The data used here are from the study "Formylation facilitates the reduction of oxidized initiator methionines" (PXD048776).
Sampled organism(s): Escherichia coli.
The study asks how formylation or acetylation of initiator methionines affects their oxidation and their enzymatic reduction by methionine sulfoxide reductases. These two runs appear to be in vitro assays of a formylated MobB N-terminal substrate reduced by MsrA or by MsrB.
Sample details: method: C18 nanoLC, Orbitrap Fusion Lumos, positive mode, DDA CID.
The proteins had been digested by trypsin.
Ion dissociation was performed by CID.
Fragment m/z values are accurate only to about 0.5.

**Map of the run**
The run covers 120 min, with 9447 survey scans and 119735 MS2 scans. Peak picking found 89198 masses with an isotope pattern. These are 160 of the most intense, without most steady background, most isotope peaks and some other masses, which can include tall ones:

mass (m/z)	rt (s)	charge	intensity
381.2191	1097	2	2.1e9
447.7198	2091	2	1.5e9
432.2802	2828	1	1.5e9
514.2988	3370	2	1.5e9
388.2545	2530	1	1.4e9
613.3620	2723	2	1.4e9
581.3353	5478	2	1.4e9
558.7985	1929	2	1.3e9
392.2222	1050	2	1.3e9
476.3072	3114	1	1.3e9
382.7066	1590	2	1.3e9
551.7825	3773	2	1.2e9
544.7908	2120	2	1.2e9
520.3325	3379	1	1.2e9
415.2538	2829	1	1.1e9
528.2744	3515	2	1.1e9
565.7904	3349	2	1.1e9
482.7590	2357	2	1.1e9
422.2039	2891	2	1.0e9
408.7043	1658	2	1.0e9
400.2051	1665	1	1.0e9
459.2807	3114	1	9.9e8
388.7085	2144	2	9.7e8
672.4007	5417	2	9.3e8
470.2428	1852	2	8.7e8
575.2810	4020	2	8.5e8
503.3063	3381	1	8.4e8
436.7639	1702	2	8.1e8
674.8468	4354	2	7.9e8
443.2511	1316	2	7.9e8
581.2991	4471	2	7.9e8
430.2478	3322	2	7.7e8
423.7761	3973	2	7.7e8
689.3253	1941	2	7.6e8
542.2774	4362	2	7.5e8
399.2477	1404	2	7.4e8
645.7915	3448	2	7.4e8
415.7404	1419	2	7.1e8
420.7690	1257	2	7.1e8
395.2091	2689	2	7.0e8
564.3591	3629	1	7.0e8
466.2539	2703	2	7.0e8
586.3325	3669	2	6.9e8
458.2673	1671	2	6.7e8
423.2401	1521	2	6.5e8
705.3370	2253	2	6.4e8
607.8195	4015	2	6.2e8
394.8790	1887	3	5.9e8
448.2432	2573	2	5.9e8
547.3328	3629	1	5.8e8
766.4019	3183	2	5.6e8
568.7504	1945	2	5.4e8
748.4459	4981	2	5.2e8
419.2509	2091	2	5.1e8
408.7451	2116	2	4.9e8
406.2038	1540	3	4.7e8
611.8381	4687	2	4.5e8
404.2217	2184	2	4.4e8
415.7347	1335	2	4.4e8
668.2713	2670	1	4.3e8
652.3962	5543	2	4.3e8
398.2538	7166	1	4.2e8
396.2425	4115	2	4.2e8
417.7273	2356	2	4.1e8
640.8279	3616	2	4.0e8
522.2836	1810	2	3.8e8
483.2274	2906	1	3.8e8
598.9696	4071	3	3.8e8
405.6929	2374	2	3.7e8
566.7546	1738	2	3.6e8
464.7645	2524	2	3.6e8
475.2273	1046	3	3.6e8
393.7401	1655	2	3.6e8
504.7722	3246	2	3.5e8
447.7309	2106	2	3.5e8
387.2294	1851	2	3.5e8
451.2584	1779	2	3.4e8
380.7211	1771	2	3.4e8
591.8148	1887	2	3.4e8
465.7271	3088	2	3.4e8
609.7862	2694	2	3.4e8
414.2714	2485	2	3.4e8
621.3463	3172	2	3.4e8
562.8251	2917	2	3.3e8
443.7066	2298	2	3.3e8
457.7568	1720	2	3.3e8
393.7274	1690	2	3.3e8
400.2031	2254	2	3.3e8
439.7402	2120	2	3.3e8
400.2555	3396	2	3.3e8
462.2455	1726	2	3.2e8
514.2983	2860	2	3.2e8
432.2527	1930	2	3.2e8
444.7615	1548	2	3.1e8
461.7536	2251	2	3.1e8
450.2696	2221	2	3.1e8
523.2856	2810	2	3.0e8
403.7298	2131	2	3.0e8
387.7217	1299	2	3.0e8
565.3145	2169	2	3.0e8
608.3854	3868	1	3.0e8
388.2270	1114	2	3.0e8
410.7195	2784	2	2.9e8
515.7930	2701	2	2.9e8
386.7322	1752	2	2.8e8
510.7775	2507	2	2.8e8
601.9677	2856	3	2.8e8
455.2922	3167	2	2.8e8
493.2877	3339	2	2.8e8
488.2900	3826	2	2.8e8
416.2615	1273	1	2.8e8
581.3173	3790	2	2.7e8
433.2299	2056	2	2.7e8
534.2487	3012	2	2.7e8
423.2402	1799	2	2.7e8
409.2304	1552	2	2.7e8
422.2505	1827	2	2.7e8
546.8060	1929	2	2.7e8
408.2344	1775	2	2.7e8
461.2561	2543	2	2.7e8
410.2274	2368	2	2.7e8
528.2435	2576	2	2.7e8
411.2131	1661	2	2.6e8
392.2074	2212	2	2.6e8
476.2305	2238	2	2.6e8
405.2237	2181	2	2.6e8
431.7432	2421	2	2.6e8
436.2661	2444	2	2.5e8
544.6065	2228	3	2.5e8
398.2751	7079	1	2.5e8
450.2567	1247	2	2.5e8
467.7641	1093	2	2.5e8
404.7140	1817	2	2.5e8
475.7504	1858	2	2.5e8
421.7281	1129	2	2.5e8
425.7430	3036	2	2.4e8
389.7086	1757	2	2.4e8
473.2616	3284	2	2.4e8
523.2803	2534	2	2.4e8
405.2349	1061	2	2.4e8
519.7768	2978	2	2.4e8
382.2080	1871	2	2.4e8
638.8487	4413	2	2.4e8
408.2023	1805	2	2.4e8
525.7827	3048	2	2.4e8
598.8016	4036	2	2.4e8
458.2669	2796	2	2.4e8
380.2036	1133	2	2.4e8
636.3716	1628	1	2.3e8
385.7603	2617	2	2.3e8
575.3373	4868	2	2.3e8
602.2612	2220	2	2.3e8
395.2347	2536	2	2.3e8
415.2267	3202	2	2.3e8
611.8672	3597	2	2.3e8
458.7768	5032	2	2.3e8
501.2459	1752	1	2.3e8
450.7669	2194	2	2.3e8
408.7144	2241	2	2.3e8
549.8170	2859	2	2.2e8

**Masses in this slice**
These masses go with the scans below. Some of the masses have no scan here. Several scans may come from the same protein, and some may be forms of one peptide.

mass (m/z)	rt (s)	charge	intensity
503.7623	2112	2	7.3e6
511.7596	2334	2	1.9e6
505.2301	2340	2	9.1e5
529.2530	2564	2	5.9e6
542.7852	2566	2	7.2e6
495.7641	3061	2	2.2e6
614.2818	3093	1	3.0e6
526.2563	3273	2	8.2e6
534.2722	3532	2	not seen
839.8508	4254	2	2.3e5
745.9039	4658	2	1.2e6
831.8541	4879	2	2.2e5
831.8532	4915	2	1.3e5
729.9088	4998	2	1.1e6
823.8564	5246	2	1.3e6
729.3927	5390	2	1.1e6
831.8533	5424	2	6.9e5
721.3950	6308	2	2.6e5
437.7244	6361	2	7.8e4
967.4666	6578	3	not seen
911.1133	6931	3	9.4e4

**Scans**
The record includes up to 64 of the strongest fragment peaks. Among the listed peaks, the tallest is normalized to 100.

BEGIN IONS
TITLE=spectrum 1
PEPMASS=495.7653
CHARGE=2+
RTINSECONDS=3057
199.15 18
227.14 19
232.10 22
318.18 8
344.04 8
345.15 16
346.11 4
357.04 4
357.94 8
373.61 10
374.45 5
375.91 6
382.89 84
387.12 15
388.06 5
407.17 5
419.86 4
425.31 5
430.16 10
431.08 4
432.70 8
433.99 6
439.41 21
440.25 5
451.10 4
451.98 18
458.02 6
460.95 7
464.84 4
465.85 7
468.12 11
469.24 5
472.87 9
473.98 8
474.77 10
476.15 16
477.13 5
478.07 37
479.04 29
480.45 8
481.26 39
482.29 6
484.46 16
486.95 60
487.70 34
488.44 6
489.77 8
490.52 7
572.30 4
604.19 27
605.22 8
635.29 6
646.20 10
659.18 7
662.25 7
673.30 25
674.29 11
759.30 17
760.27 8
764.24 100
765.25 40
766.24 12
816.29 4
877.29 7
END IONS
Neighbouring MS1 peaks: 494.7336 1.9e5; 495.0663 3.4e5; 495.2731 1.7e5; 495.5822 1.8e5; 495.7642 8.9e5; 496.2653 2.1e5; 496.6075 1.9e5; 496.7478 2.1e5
Interpreted peaks:
- y2, 232.10
- y3, 345.15
- y4, 476.15
- y5, 604.19
- y6, 764.24
- y6 2+, 382.89
- y7, 877.29
- y7 2+, 439.41
- b2, 227.14
- b3, 387.12
- b5, 646.20
- b6, 759.30
- b7, 816.29
- a2, 199.15
- parent-H2O 2+, 486.95
- b3 M+1, 388.06
- y4 M+1, 477.13
- y5 M+1, 605.22
- b6 M+1, 760.27
- y6 M+1, 765.25
Peptide candidates: {"ILC(cam)QMIGR": "near certain"}

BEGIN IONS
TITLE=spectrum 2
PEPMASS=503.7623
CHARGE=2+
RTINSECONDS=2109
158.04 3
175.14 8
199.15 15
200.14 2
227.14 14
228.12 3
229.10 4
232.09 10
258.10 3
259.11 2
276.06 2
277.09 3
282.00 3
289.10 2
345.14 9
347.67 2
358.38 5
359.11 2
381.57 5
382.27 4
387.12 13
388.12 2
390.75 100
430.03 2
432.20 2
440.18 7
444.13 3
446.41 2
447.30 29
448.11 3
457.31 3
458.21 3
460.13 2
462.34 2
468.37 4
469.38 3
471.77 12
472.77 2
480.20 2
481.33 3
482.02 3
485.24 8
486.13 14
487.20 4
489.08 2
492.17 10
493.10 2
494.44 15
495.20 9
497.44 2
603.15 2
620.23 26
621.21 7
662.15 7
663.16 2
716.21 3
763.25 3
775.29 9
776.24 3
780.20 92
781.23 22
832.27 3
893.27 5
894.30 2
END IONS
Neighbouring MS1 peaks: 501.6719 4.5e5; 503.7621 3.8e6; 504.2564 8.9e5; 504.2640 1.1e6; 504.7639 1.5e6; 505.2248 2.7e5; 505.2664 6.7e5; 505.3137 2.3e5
Relative to scan 1, the neutral mass is about 15.99 Da heavier. The peaks in common include that scan's b2, b3, y2 and y3. Moved by the same mass: scan 1's b5 to 662.15, b6 to 775.29, b7 to 832.27, y4 to 492.17, y5 to 620.23.
Interpreted peaks:
- y1, 175.14
- y2, 232.09
- y3, 345.14
- y4, 492.17
- y5, 620.23
- y6, 780.20
- y6 2+, 390.75
- y7, 893.27
- y7 2+, 447.30
- b2, 227.14
- b3, 387.12
- b5, 662.15
- b6, 775.29
- b7, 832.27
- y1-NH3, 158.04
- y6-NH3, 763.25
- a2, 199.15
- a3, 359.11
- parent-H2O 2+, 494.44
- b3 M+1, 388.12
- y4 M+1, 493.10
- y5 M+1, 621.21
- b5 M+1, 663.16
- b6 M+1, 776.24
- y6 M+1, 781.23
- y7 M+1, 894.30
Peptide candidates: {"ILC(cam)QM(ox)IGR": "near certain"}

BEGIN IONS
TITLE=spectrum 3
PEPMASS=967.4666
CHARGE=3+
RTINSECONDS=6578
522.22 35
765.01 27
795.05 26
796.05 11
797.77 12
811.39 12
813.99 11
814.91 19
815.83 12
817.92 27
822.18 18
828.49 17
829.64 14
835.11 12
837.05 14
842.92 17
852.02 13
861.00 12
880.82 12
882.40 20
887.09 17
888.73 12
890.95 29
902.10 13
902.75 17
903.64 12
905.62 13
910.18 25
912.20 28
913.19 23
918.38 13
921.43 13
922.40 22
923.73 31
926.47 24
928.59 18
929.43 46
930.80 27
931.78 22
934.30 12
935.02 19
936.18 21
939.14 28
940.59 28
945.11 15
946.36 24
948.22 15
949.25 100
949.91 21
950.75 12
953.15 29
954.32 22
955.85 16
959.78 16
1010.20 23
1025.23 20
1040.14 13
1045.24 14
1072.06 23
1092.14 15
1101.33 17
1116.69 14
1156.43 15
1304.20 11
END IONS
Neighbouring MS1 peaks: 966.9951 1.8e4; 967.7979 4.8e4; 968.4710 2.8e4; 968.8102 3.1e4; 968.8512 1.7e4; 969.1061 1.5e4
Interpreted peaks:
- y4, 522.22
- y6, 765.01
- y7, 912.20
- y8, 1025.23
- y16 2+, 910.18
- y20 2+, 1045.24
- b10, 953.15
- b16 2+, 795.05
- b19 2+, 902.75
- b10-NH3, 936.18
- b20-H2O 2+, 929.43
- b11 or y19 2+, 1010.20
- b10 M+1, 954.32
Peptide candidates: {"VNNIGEIAAAGADM(ox)FVAGSAIFDQPDYK": "very likely"}

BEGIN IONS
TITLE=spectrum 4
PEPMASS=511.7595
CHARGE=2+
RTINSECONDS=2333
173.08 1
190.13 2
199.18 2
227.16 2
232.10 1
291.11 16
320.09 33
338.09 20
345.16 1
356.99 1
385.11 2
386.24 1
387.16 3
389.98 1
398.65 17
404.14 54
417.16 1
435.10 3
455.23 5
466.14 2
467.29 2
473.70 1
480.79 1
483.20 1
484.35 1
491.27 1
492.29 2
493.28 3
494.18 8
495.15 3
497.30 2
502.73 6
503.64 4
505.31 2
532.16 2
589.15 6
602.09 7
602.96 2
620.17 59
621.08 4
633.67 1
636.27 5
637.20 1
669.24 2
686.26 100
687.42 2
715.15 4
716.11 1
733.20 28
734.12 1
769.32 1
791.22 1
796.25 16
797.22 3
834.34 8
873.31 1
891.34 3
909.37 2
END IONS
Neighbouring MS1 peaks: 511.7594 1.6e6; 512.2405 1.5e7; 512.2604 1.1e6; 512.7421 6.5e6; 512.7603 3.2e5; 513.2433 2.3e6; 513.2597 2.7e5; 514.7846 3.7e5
Interpreted peaks:
- y5, 636.27
- y6, 796.25
- y6 2+, 398.65
- y7 2+, 455.23
- b3, 387.16
- y7-H2O, 891.34
- parent-H2O 2+, 502.73
- y5 M+1, 637.20
- y6 M+1, 797.22
Peptide candidates: {"ILC(cam)QM(diox)IGR": "toss-up"}

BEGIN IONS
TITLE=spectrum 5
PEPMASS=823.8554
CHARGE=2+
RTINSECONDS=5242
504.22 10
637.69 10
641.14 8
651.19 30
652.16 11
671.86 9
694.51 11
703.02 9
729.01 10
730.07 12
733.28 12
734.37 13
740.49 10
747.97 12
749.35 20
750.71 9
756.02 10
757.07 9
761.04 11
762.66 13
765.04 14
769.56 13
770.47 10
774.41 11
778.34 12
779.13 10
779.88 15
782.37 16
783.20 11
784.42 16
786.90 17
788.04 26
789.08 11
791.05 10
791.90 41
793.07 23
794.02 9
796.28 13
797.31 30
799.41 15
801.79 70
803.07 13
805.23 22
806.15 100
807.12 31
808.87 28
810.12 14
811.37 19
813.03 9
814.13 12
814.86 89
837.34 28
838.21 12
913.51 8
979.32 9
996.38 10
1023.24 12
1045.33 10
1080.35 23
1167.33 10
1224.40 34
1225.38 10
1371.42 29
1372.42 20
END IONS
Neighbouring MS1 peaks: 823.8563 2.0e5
Interpreted peaks:
- y4, 504.22
- y5, 651.19
- y6, 837.34
- y7, 1023.24
- y8, 1080.35
- y9, 1167.33
- y10, 1224.40
- y11, 1371.42
- b7, 810.12
- b8, 996.38
- parent-H2O 2+, 814.86
- y5 M+1, 652.16
- y6 M+1, 838.21
- y10 M+1, 1225.38
Peptide candidates: {"M(ox)QFGSGWWFNDQK": "near certain"}

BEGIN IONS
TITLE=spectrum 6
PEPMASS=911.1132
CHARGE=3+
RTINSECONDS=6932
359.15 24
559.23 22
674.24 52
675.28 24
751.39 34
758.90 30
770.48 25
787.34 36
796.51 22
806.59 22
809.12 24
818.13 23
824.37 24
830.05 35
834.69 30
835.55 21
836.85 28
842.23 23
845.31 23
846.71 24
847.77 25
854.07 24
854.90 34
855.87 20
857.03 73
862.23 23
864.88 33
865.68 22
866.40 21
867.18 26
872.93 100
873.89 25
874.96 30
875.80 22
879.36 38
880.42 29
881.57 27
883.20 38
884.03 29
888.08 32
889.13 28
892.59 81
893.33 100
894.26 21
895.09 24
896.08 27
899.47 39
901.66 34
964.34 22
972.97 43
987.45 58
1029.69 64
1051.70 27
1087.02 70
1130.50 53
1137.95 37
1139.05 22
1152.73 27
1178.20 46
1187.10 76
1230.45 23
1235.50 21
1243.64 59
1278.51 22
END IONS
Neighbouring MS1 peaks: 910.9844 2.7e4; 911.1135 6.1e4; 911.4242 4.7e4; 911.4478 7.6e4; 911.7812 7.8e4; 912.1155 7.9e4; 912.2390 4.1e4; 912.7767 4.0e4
Interpreted peaks:
- y3, 359.15
- y5, 559.23
- y6, 674.24
- y7, 787.34
- y9, 987.45
- b16 2+, 872.93
- b18 2+, 972.97
- b19 2+, 1029.69
- b20 2+, 1087.02
- b21 2+, 1130.50
- b22 2+, 1187.10
- b23 2+, 1243.64
- y14 2+ or b14 2+, 751.39
- y11 or b11, 1230.45
- y6 M+1, 675.28
Peptide candidates: {"VSDHALDVVM(ox)FAEANEAELDSILAR": "very likely"}

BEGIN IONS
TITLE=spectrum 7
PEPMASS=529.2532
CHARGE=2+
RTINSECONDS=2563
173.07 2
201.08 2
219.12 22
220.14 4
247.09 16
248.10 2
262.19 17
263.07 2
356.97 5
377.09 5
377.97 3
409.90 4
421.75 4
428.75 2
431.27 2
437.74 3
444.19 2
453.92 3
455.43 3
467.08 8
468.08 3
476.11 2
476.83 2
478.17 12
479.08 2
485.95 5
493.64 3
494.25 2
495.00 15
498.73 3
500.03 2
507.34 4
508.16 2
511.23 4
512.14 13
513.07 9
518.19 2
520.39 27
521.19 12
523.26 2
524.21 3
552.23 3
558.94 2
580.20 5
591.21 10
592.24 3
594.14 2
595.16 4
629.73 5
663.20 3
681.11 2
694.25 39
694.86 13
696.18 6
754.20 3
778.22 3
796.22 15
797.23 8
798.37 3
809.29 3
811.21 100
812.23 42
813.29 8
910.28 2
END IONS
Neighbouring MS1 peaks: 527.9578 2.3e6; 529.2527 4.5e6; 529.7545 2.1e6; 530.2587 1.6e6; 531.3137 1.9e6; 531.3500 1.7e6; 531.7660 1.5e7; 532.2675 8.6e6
Interpreted peaks:
- y2, 262.19
- y3, 377.09
- y4, 478.17
- y5, 591.21
- y6, 754.20
- y7, 811.21
- b2, 247.09
- b4, 467.08
- b5, 580.20
- b7, 796.22
- b6-H2O, 663.20
- b7-H2O, 778.22
- a2, 219.12
- a5, 552.23
- parent-H2O 2+, 520.39
- b4 M+1, 468.08
- y4 M+1, 479.08
- y5 M+1, 592.24
- b7 M+1, 797.23
- y7 M+1, 812.23
Peptide candidates: {"FVGM(diox)LTDSR": "very likely"}

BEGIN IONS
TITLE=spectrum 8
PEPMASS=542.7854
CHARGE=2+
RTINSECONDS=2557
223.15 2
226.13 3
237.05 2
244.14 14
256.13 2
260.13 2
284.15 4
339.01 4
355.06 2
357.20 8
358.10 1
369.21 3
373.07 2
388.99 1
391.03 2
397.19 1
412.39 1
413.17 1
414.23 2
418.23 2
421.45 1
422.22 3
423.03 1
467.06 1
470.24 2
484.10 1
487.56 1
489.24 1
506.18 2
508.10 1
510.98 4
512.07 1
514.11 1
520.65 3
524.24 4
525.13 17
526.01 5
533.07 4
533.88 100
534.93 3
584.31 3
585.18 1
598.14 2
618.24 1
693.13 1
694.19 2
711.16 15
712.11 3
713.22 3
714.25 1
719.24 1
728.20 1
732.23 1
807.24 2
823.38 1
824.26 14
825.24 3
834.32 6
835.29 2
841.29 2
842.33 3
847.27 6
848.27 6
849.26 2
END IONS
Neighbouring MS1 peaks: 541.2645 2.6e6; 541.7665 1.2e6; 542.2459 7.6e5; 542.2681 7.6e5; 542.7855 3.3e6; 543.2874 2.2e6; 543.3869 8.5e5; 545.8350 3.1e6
Interpreted peaks:
- y2, 244.14
- y3, 357.20
- y4, 470.24
- y5, 584.31
- y7, 842.33
- b7, 841.29
- b6-NH3, 711.16
- b7-NH3, 824.26
- parent-H2O 2+, 533.88
- y3 M+1, 358.10
- y5 M+1, 585.18
- b6-NH3 M+1, 712.11
- b7-NH3 M+1, 825.24
Peptide candidates: {"QNEENLLPK": "near certain"}

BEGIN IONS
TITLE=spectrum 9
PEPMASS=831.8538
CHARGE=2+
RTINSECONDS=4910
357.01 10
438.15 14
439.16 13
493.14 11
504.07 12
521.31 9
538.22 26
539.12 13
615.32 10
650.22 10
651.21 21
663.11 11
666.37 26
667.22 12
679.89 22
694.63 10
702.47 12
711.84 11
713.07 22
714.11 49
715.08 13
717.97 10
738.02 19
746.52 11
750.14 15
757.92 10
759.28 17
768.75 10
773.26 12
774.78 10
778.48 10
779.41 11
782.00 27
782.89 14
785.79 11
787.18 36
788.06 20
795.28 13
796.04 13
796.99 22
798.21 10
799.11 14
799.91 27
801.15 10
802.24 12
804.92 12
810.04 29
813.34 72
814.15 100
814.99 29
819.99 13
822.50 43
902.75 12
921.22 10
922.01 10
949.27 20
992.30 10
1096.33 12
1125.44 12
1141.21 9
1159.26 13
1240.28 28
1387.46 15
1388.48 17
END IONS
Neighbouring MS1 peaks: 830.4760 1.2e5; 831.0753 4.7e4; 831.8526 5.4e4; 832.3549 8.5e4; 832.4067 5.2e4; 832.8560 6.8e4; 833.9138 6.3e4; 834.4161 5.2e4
Interpreted peaks:
- y4, 504.07
- y5, 651.21
- y8, 1096.33
- y10, 1240.28
- y11, 1387.46
- b7, 810.04
- b9, 1159.26
- b11, 1388.48
- parent-H2O 2+, 822.50
Peptide candidates: {"M(ox)QFGSGWW(ox)FNDQK": "toss-up", "M(ox)QFGSGW(ox)WFNDQK": "long shot"}
These differ only in where the modification sits.

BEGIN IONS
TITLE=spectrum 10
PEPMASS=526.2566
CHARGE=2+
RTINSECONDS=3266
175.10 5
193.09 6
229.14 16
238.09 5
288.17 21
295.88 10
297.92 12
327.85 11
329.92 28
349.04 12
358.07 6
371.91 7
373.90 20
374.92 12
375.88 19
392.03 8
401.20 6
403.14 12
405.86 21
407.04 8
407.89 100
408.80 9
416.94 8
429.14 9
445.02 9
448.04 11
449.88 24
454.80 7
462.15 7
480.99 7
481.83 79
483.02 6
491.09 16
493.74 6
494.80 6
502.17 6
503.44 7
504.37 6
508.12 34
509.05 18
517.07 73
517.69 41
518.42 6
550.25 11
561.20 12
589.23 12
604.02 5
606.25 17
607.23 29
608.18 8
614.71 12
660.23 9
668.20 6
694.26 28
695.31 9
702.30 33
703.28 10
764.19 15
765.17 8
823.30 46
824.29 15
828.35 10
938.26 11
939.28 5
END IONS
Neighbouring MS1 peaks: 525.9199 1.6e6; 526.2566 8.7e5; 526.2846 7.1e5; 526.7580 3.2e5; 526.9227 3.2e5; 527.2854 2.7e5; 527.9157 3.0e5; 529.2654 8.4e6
Interpreted peaks:
- y1, 175.10
- y2, 288.17
- y3, 403.14
- y4, 550.25
- y5, 607.23
- y6, 694.26
- y7, 823.30
- y8, 938.26
- b2, 229.14
- b3, 358.07
- b4, 445.02
- b5, 502.17
- b7, 764.19
- y5-H2O, 589.23
- parent-H2O 2+, 517.07
- y5 M+1, 608.18
- y6 M+1, 695.31
- b7 M+1, 765.17
- y7 M+1, 824.29
- y8 M+1, 939.28
Peptide candidates: {"IDESGFDIR": "near certain"}

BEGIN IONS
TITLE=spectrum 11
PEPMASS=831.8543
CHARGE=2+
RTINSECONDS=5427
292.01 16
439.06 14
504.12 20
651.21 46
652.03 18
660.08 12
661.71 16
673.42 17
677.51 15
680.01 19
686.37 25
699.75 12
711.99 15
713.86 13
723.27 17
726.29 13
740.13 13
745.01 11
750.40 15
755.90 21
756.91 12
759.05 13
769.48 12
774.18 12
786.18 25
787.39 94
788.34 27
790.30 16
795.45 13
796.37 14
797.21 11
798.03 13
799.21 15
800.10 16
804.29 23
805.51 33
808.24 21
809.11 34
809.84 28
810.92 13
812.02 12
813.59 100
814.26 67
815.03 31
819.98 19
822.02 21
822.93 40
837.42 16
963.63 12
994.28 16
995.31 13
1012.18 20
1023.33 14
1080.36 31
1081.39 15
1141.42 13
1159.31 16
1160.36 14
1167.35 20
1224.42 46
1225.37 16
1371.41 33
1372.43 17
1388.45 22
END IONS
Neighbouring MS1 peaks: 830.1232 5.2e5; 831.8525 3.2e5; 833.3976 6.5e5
Compared with scan 5, the neutral mass is about 16.00 Da heavier. Shared peaks include that scan's y4, y5, y6, y7, y8, y9, y10 and y11. Shifted by that mass: that scan's b8 to 1012.18.
Interpreted peaks:
- y4, 504.12
- y5, 651.21
- y6, 837.42
- y7, 1023.33
- y8, 1080.36
- y9, 1167.35
- y10, 1224.42
- y11, 1371.41
- y11 2+, 686.37
- y12 2+, 750.40
- b2, 292.01
- b3, 439.06
- b8, 1012.18
- b9, 1159.31
- b11, 1388.45
- b7-H2O, 808.24
- b8-H2O, 994.28
- b9-H2O, 1141.42
- parent-H2O 2+, 822.93
- y5 M+1, 652.03
- b8-H2O M+1, 995.31
- y8 M+1, 1081.39
- b9 M+1, 1160.36
- y10 M+1, 1225.37
- y11 M+1, 1372.43
Peptide candidates: {"M(diox)QFGSGWWFNDQK": "very likely"}

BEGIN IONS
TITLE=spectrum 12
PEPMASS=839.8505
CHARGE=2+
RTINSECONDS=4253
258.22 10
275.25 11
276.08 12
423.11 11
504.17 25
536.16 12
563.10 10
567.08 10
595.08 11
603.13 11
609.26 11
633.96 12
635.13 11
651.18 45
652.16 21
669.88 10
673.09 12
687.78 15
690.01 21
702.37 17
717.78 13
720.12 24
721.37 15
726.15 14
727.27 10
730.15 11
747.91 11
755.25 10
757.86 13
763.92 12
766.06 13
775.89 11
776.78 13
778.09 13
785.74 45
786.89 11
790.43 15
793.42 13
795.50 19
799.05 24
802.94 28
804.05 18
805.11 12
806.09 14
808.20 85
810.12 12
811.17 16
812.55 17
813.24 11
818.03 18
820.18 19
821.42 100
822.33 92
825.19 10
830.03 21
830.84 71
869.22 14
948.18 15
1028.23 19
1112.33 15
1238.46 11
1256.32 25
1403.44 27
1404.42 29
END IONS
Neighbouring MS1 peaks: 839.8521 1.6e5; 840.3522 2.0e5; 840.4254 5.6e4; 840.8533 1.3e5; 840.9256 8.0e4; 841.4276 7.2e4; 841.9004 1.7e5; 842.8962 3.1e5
Interpreted peaks: none made
Peptide candidates: no peptide assigned

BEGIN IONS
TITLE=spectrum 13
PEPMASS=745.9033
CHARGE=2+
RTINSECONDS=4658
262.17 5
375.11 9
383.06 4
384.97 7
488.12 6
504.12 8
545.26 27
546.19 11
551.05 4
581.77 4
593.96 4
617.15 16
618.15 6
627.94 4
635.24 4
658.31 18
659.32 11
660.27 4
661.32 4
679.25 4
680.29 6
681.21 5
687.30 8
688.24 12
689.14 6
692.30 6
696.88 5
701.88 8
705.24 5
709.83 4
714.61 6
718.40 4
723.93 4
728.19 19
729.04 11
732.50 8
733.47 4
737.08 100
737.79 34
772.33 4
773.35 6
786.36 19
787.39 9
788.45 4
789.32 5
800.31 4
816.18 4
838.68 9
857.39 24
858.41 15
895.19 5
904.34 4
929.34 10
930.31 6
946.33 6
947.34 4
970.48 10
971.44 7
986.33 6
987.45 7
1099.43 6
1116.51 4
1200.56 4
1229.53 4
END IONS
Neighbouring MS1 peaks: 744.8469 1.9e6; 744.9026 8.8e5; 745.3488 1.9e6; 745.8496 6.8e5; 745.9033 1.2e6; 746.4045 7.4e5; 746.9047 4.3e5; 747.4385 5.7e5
Interpreted peaks:
- y2, 262.17
- y3, 375.11
- y4, 488.12
- y5, 545.26
- y6, 658.31
- y7, 786.36
- y8, 857.39
- y9, 970.48
- b6, 705.24
- b8, 946.33
- b10, 1116.51
- b11, 1229.53
- b4-NH3, 504.12
- b5-NH3, 617.15
- b6-H2O, 687.30
- b6-NH3, 688.24
- b7-NH3, 816.18
- b8-NH3, 929.34
- b9-NH3, 986.33
- b10-NH3, 1099.43
- parent-H2O 2+, 737.08
- parent-NH3 2+, 737.79
- y5 M+1, 546.19
- b5-NH3 M+1, 618.15
- b6-NH3 M+1, 689.14
- y7 M+1, 787.39
- y8 M+1, 858.41
- b8-NH3 M+1, 930.31
- b8 M+1, 947.34
- y9 M+1, 971.44
Peptide candidates: {"QM(diox)TQLAQLGLLSR": "likely"}

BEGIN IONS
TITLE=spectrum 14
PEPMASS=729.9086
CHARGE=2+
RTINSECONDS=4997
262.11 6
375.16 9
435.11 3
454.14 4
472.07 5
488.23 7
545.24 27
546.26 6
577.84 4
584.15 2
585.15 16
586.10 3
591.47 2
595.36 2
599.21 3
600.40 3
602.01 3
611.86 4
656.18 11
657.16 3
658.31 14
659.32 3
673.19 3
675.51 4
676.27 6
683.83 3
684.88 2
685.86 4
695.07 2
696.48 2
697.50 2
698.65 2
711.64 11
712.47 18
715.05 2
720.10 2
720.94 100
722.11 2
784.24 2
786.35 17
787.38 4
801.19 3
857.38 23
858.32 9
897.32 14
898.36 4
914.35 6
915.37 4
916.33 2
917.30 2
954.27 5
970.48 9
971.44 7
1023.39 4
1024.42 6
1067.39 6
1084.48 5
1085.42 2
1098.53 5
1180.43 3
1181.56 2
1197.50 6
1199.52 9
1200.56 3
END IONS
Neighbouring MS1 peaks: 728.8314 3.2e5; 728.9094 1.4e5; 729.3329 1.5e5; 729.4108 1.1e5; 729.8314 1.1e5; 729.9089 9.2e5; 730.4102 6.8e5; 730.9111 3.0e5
Interpreted peaks:
- y2, 262.11
- y3, 375.16
- y4, 488.23
- y5, 545.24
- y6, 658.31
- y7, 786.35
- y8, 857.38
- y9, 970.48
- y10, 1098.53
- y11, 1199.52
- b6, 673.19
- b7, 801.19
- b8, 914.35
- b10, 1084.48
- b11, 1197.50
- b4-NH3, 472.07
- b5-H2O, 584.15
- b5-NH3, 585.15
- b6-NH3, 656.18
- b7-NH3, 784.24
- b8-NH3, 897.32
- b9-NH3, 954.27
- b10-NH3, 1067.39
- parent-H2O 2+, 720.94
- y5 M+1, 546.26
- b5-NH3 M+1, 586.10
- b6-NH3 M+1, 657.16
- y6 M+1, 659.32
- y7 M+1, 787.38
- y8 M+1, 858.32
- b8-NH3 M+1, 898.36
- b8 M+1, 915.37
- b10 M+1, 1085.42
- y11 M+1, 1200.56
Peptide candidates: {"QMTQLAQLGLLSR": "near certain"}

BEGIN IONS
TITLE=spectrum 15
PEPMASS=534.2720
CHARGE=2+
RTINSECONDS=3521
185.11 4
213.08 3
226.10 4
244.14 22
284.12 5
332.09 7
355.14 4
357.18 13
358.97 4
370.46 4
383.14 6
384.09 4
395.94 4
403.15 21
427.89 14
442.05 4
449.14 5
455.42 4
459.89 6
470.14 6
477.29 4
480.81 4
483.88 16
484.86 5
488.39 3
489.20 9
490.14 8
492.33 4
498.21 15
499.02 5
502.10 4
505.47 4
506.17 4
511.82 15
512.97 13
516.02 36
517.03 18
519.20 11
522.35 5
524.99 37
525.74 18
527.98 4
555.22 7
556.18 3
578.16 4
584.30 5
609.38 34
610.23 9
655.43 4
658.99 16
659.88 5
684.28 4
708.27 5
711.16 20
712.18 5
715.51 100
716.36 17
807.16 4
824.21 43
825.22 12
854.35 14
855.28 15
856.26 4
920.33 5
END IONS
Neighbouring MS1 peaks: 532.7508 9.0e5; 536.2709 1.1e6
Relative to scan 8, the neutral mass is about 17.03 Da lighter. Shared peaks include scan 8's y2, y3 and y5. Shifted by that mass: that scan's b7 to 824.21.
Interpreted peaks:
- y2, 244.14
- y3, 357.18
- y5, 584.30
- b3, 355.14
- b4, 483.88
- b6, 711.16
- b7, 824.21
- b7-NH3, 807.16
- parent-H2O 2+, 524.99
- b4 M+1, 484.86
- b6 M+1, 712.18
- b7 M+1, 825.22
Peptide candidates: {"(pyro)-QNEENLLPK": "near certain"}

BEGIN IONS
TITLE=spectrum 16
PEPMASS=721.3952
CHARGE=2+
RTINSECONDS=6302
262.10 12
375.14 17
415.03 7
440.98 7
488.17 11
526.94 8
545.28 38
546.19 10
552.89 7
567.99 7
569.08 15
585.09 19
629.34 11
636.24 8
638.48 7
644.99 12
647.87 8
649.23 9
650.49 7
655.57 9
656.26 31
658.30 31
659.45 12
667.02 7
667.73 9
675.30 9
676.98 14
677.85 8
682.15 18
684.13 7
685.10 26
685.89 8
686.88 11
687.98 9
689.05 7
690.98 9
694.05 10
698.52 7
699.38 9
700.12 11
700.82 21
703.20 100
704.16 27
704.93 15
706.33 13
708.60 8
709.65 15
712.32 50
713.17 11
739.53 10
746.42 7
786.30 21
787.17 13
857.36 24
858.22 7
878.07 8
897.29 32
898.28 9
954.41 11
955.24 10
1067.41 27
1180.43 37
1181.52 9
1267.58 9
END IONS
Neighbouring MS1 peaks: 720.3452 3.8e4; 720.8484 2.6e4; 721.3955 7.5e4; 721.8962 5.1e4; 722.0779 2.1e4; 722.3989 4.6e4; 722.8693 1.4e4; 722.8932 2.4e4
Compared with scan 14, the neutral mass is about 17.03 Da lighter. Recurring here: scan 14's y2, y3, y4, y5, y6, y7 and y8. Shifted by that mass: scan 14's b6 to 656.26, b8 to 897.29, b10 to 1067.41, b11 to 1180.43.
Interpreted peaks:
- y2, 262.10
- y3, 375.14
- y4, 488.17
- y5, 545.28
- y6, 658.30
- y7, 786.30
- y8, 857.36
- b5, 585.09
- b6, 656.26
- b8, 897.29
- b9, 954.41
- b10, 1067.41
- b11, 1180.43
- b12, 1267.58
- b5-NH3, 567.99
- parent-H2O 2+, 712.32
- y5 M+1, 546.19
- y6 M+1, 659.45
- y7 M+1, 787.17
- y8 M+1, 858.22
- b8 M+1, 898.28
Peptide candidates: {"(pyro)-QMTQLAQLGLLSR": "near certain"}

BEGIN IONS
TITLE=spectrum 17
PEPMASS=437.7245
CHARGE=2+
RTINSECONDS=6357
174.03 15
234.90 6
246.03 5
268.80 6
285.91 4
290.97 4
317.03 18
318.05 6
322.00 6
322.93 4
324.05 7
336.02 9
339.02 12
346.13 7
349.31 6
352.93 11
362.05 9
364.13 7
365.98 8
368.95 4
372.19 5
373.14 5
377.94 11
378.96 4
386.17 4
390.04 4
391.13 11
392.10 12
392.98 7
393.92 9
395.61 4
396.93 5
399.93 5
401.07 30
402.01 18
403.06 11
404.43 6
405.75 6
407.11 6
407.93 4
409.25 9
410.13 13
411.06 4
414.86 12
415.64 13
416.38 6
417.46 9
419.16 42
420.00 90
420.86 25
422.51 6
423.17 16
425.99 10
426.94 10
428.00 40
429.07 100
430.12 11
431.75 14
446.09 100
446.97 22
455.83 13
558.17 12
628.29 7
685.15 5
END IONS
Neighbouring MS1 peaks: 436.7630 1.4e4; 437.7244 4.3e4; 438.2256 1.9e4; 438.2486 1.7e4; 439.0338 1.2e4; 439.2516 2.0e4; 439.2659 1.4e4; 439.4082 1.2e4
Interpreted peaks: none made
Peptide candidates: not identified

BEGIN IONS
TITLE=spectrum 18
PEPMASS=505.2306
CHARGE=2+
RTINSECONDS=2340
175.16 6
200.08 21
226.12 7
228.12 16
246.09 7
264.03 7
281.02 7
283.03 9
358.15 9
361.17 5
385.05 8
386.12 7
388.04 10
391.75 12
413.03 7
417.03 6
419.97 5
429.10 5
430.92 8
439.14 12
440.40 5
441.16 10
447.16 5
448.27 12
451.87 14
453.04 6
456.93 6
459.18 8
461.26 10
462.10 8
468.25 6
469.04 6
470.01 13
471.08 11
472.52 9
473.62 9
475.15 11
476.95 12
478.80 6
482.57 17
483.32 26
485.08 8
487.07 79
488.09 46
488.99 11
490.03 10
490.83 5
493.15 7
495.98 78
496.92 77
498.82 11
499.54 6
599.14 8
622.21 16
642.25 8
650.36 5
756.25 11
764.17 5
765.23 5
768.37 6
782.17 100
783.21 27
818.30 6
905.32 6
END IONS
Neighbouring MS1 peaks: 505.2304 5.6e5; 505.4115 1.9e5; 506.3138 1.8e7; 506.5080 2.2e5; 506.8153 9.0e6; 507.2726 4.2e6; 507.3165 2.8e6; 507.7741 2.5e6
Interpreted peaks:
- y1, 175.16
- y2, 246.09
- y3, 361.17
- y4, 475.15
- y5, 622.21
- y6, 782.17
- y6 2+, 391.75
- y7 2+, 448.27
- b3, 388.04
- b7-NH3, 818.30
- a2, 200.08
- b2 or y2-H2O, 228.12
- parent-H2O 2+, 495.98
- y6 M+1, 783.21
Peptide candidates: {"NIC(cam)FNN(deam)AR": "toss-up", "NIC(cam)FN(deam)NAR": "long shot"}
These differ only in where the modification sits.

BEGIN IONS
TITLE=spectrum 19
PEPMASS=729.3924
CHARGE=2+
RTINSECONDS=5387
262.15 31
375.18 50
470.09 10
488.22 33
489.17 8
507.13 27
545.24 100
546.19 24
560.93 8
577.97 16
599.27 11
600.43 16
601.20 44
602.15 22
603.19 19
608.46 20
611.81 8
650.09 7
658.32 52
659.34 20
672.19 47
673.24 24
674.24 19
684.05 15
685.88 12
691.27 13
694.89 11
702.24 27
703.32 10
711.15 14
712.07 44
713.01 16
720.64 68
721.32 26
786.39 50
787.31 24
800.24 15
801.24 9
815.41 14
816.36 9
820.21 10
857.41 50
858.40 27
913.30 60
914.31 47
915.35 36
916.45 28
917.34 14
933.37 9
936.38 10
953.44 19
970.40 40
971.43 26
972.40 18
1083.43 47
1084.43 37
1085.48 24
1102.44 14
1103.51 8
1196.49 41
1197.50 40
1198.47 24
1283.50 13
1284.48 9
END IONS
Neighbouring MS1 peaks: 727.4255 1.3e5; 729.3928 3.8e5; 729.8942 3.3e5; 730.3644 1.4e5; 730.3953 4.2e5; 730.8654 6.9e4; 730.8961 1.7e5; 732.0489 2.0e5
Relative to scan 16, the neutral mass is about 15.99 Da heavier. Recurring here: scan 16's y2, y3, y4, y5, y6, y7 and y8. Moved by the same mass: scan 16's b5 to 601.20, b6 to 672.19, b8 to 913.30, b10 to 1083.43, b11 to 1196.49.
Interpreted peaks:
- y2, 262.15
- y3, 375.18
- y4, 488.22
- y5, 545.24
- y6, 658.32
- y7, 786.39
- y8, 857.41
- y11 2+, 600.43
- b5, 601.20
- b6, 672.19
- b7, 800.24
- b8, 913.30
- b10, 1083.43
- b11, 1196.49
- b12, 1283.50
- b4-H2O, 470.09
- y9-NH3 or b9-NH3, 953.44
- b9 or y9, 970.40
- parent-H2O 2+, 720.64
- y4 M+1, 489.17
- y5 M+1, 546.19
- b5 M+1, 602.15
- y6 M+1, 659.34
- b6 M+1, 673.24
- y7 M+1, 787.31
- b7 M+1, 801.24
- y8 M+1, 858.40
- b10 M+1, 1084.43
- b12 M+1, 1284.48
Peptide candidates: {"(pyro)-QM(ox)TQLAQLGLLSR": "near certain"}

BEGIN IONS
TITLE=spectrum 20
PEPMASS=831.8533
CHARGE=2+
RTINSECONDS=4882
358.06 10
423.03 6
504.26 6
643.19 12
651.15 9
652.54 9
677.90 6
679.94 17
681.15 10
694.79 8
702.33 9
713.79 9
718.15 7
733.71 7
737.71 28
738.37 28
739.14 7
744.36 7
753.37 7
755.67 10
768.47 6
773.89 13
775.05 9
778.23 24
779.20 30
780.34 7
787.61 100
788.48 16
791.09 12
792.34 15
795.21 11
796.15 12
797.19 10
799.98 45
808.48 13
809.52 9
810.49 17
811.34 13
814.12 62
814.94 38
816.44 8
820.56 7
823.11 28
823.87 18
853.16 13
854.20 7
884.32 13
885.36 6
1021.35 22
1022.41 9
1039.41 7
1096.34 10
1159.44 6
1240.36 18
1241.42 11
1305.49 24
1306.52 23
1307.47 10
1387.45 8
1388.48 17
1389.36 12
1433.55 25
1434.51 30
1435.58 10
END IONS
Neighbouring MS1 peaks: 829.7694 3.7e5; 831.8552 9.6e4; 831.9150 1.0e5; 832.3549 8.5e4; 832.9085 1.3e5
Interpreted peaks:
- y4, 504.26
- y5, 651.15
- y6, 853.16
- y7, 1039.41
- y8, 1096.34
- y10, 1240.36
- y11, 1387.45
- b3, 423.03
- b9, 1159.44
- b11, 1388.48
- y7-H2O, 1021.35
- b7-H2O, 792.34
- y6 M+1, 854.20
- y7-H2O M+1, 1022.41
- y10 M+1, 1241.42
- b11 M+1, 1389.36
Peptide candidates: {"M(ox)QFGSGWW(ox)FNDQK": "toss-up"}

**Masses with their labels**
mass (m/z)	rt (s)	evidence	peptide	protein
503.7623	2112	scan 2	ILC(cam)QM(ox)IGR	uxaC
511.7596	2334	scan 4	ILC(cam)QM(diox)IGR (only a guess)	uxaC, if the peptide is right
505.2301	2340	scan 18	NIC(cam)FNN(deam)AR (site uncertain)	uxaC
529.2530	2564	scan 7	FVGM(diox)LTDSR	uxaC
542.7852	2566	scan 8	QNEENLLPK	uxaC
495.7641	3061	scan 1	ILC(cam)QMIGR	uxaC
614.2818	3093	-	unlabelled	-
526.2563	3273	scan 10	IDESGFDIR	rpe
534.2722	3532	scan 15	(pyro)-QNEENLLPK	uxaC
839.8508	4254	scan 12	unlabelled	-
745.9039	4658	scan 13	QM(diox)TQLAQLGLLSR (uncertain)	uxaC, if the peptide is right
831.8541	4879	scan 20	M(ox)QFGSGWW(ox)FNDQK (only a guess)	uxaC, if the peptide is right
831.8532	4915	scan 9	M(ox)QFGSGWW(ox)FNDQK (only a guess)	uxaC, if the peptide is right
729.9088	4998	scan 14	QMTQLAQLGLLSR	uxaC
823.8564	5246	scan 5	M(ox)QFGSGWWFNDQK	uxaC
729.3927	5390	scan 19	(pyro)-QM(ox)TQLAQLGLLSR	uxaC
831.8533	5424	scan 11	M(diox)QFGSGWWFNDQK	uxaC
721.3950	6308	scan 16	(pyro)-QMTQLAQLGLLSR	uxaC
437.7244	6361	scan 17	unlabelled	-
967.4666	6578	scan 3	VNNIGEIAAAGADM(ox)FVAGSAIFDQPDYK	rpe
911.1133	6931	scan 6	VSDHALDVVM(ox)FAEANEAELDSILAR	uxaC

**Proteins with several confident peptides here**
- Scans 1, 2, 5, 6, 7, 8, 11, 14, 15, 16, 18 and 19: 7 peptides of Uronate isomerase (uxaC, P0A8G3). These scans cover residues 236-260, 337-345, 375-387, 393-414, 428-435 and 455-462 of its 470 residues. Scans 4, 9, 13 and 20 may belong here too.
- Scans 3 and 10: 2 peptides of Ribulose-phosphate 3-epimerase (rpe, P0AG09). These scans cover residues 165-173 and 182-209 of its 225 residues.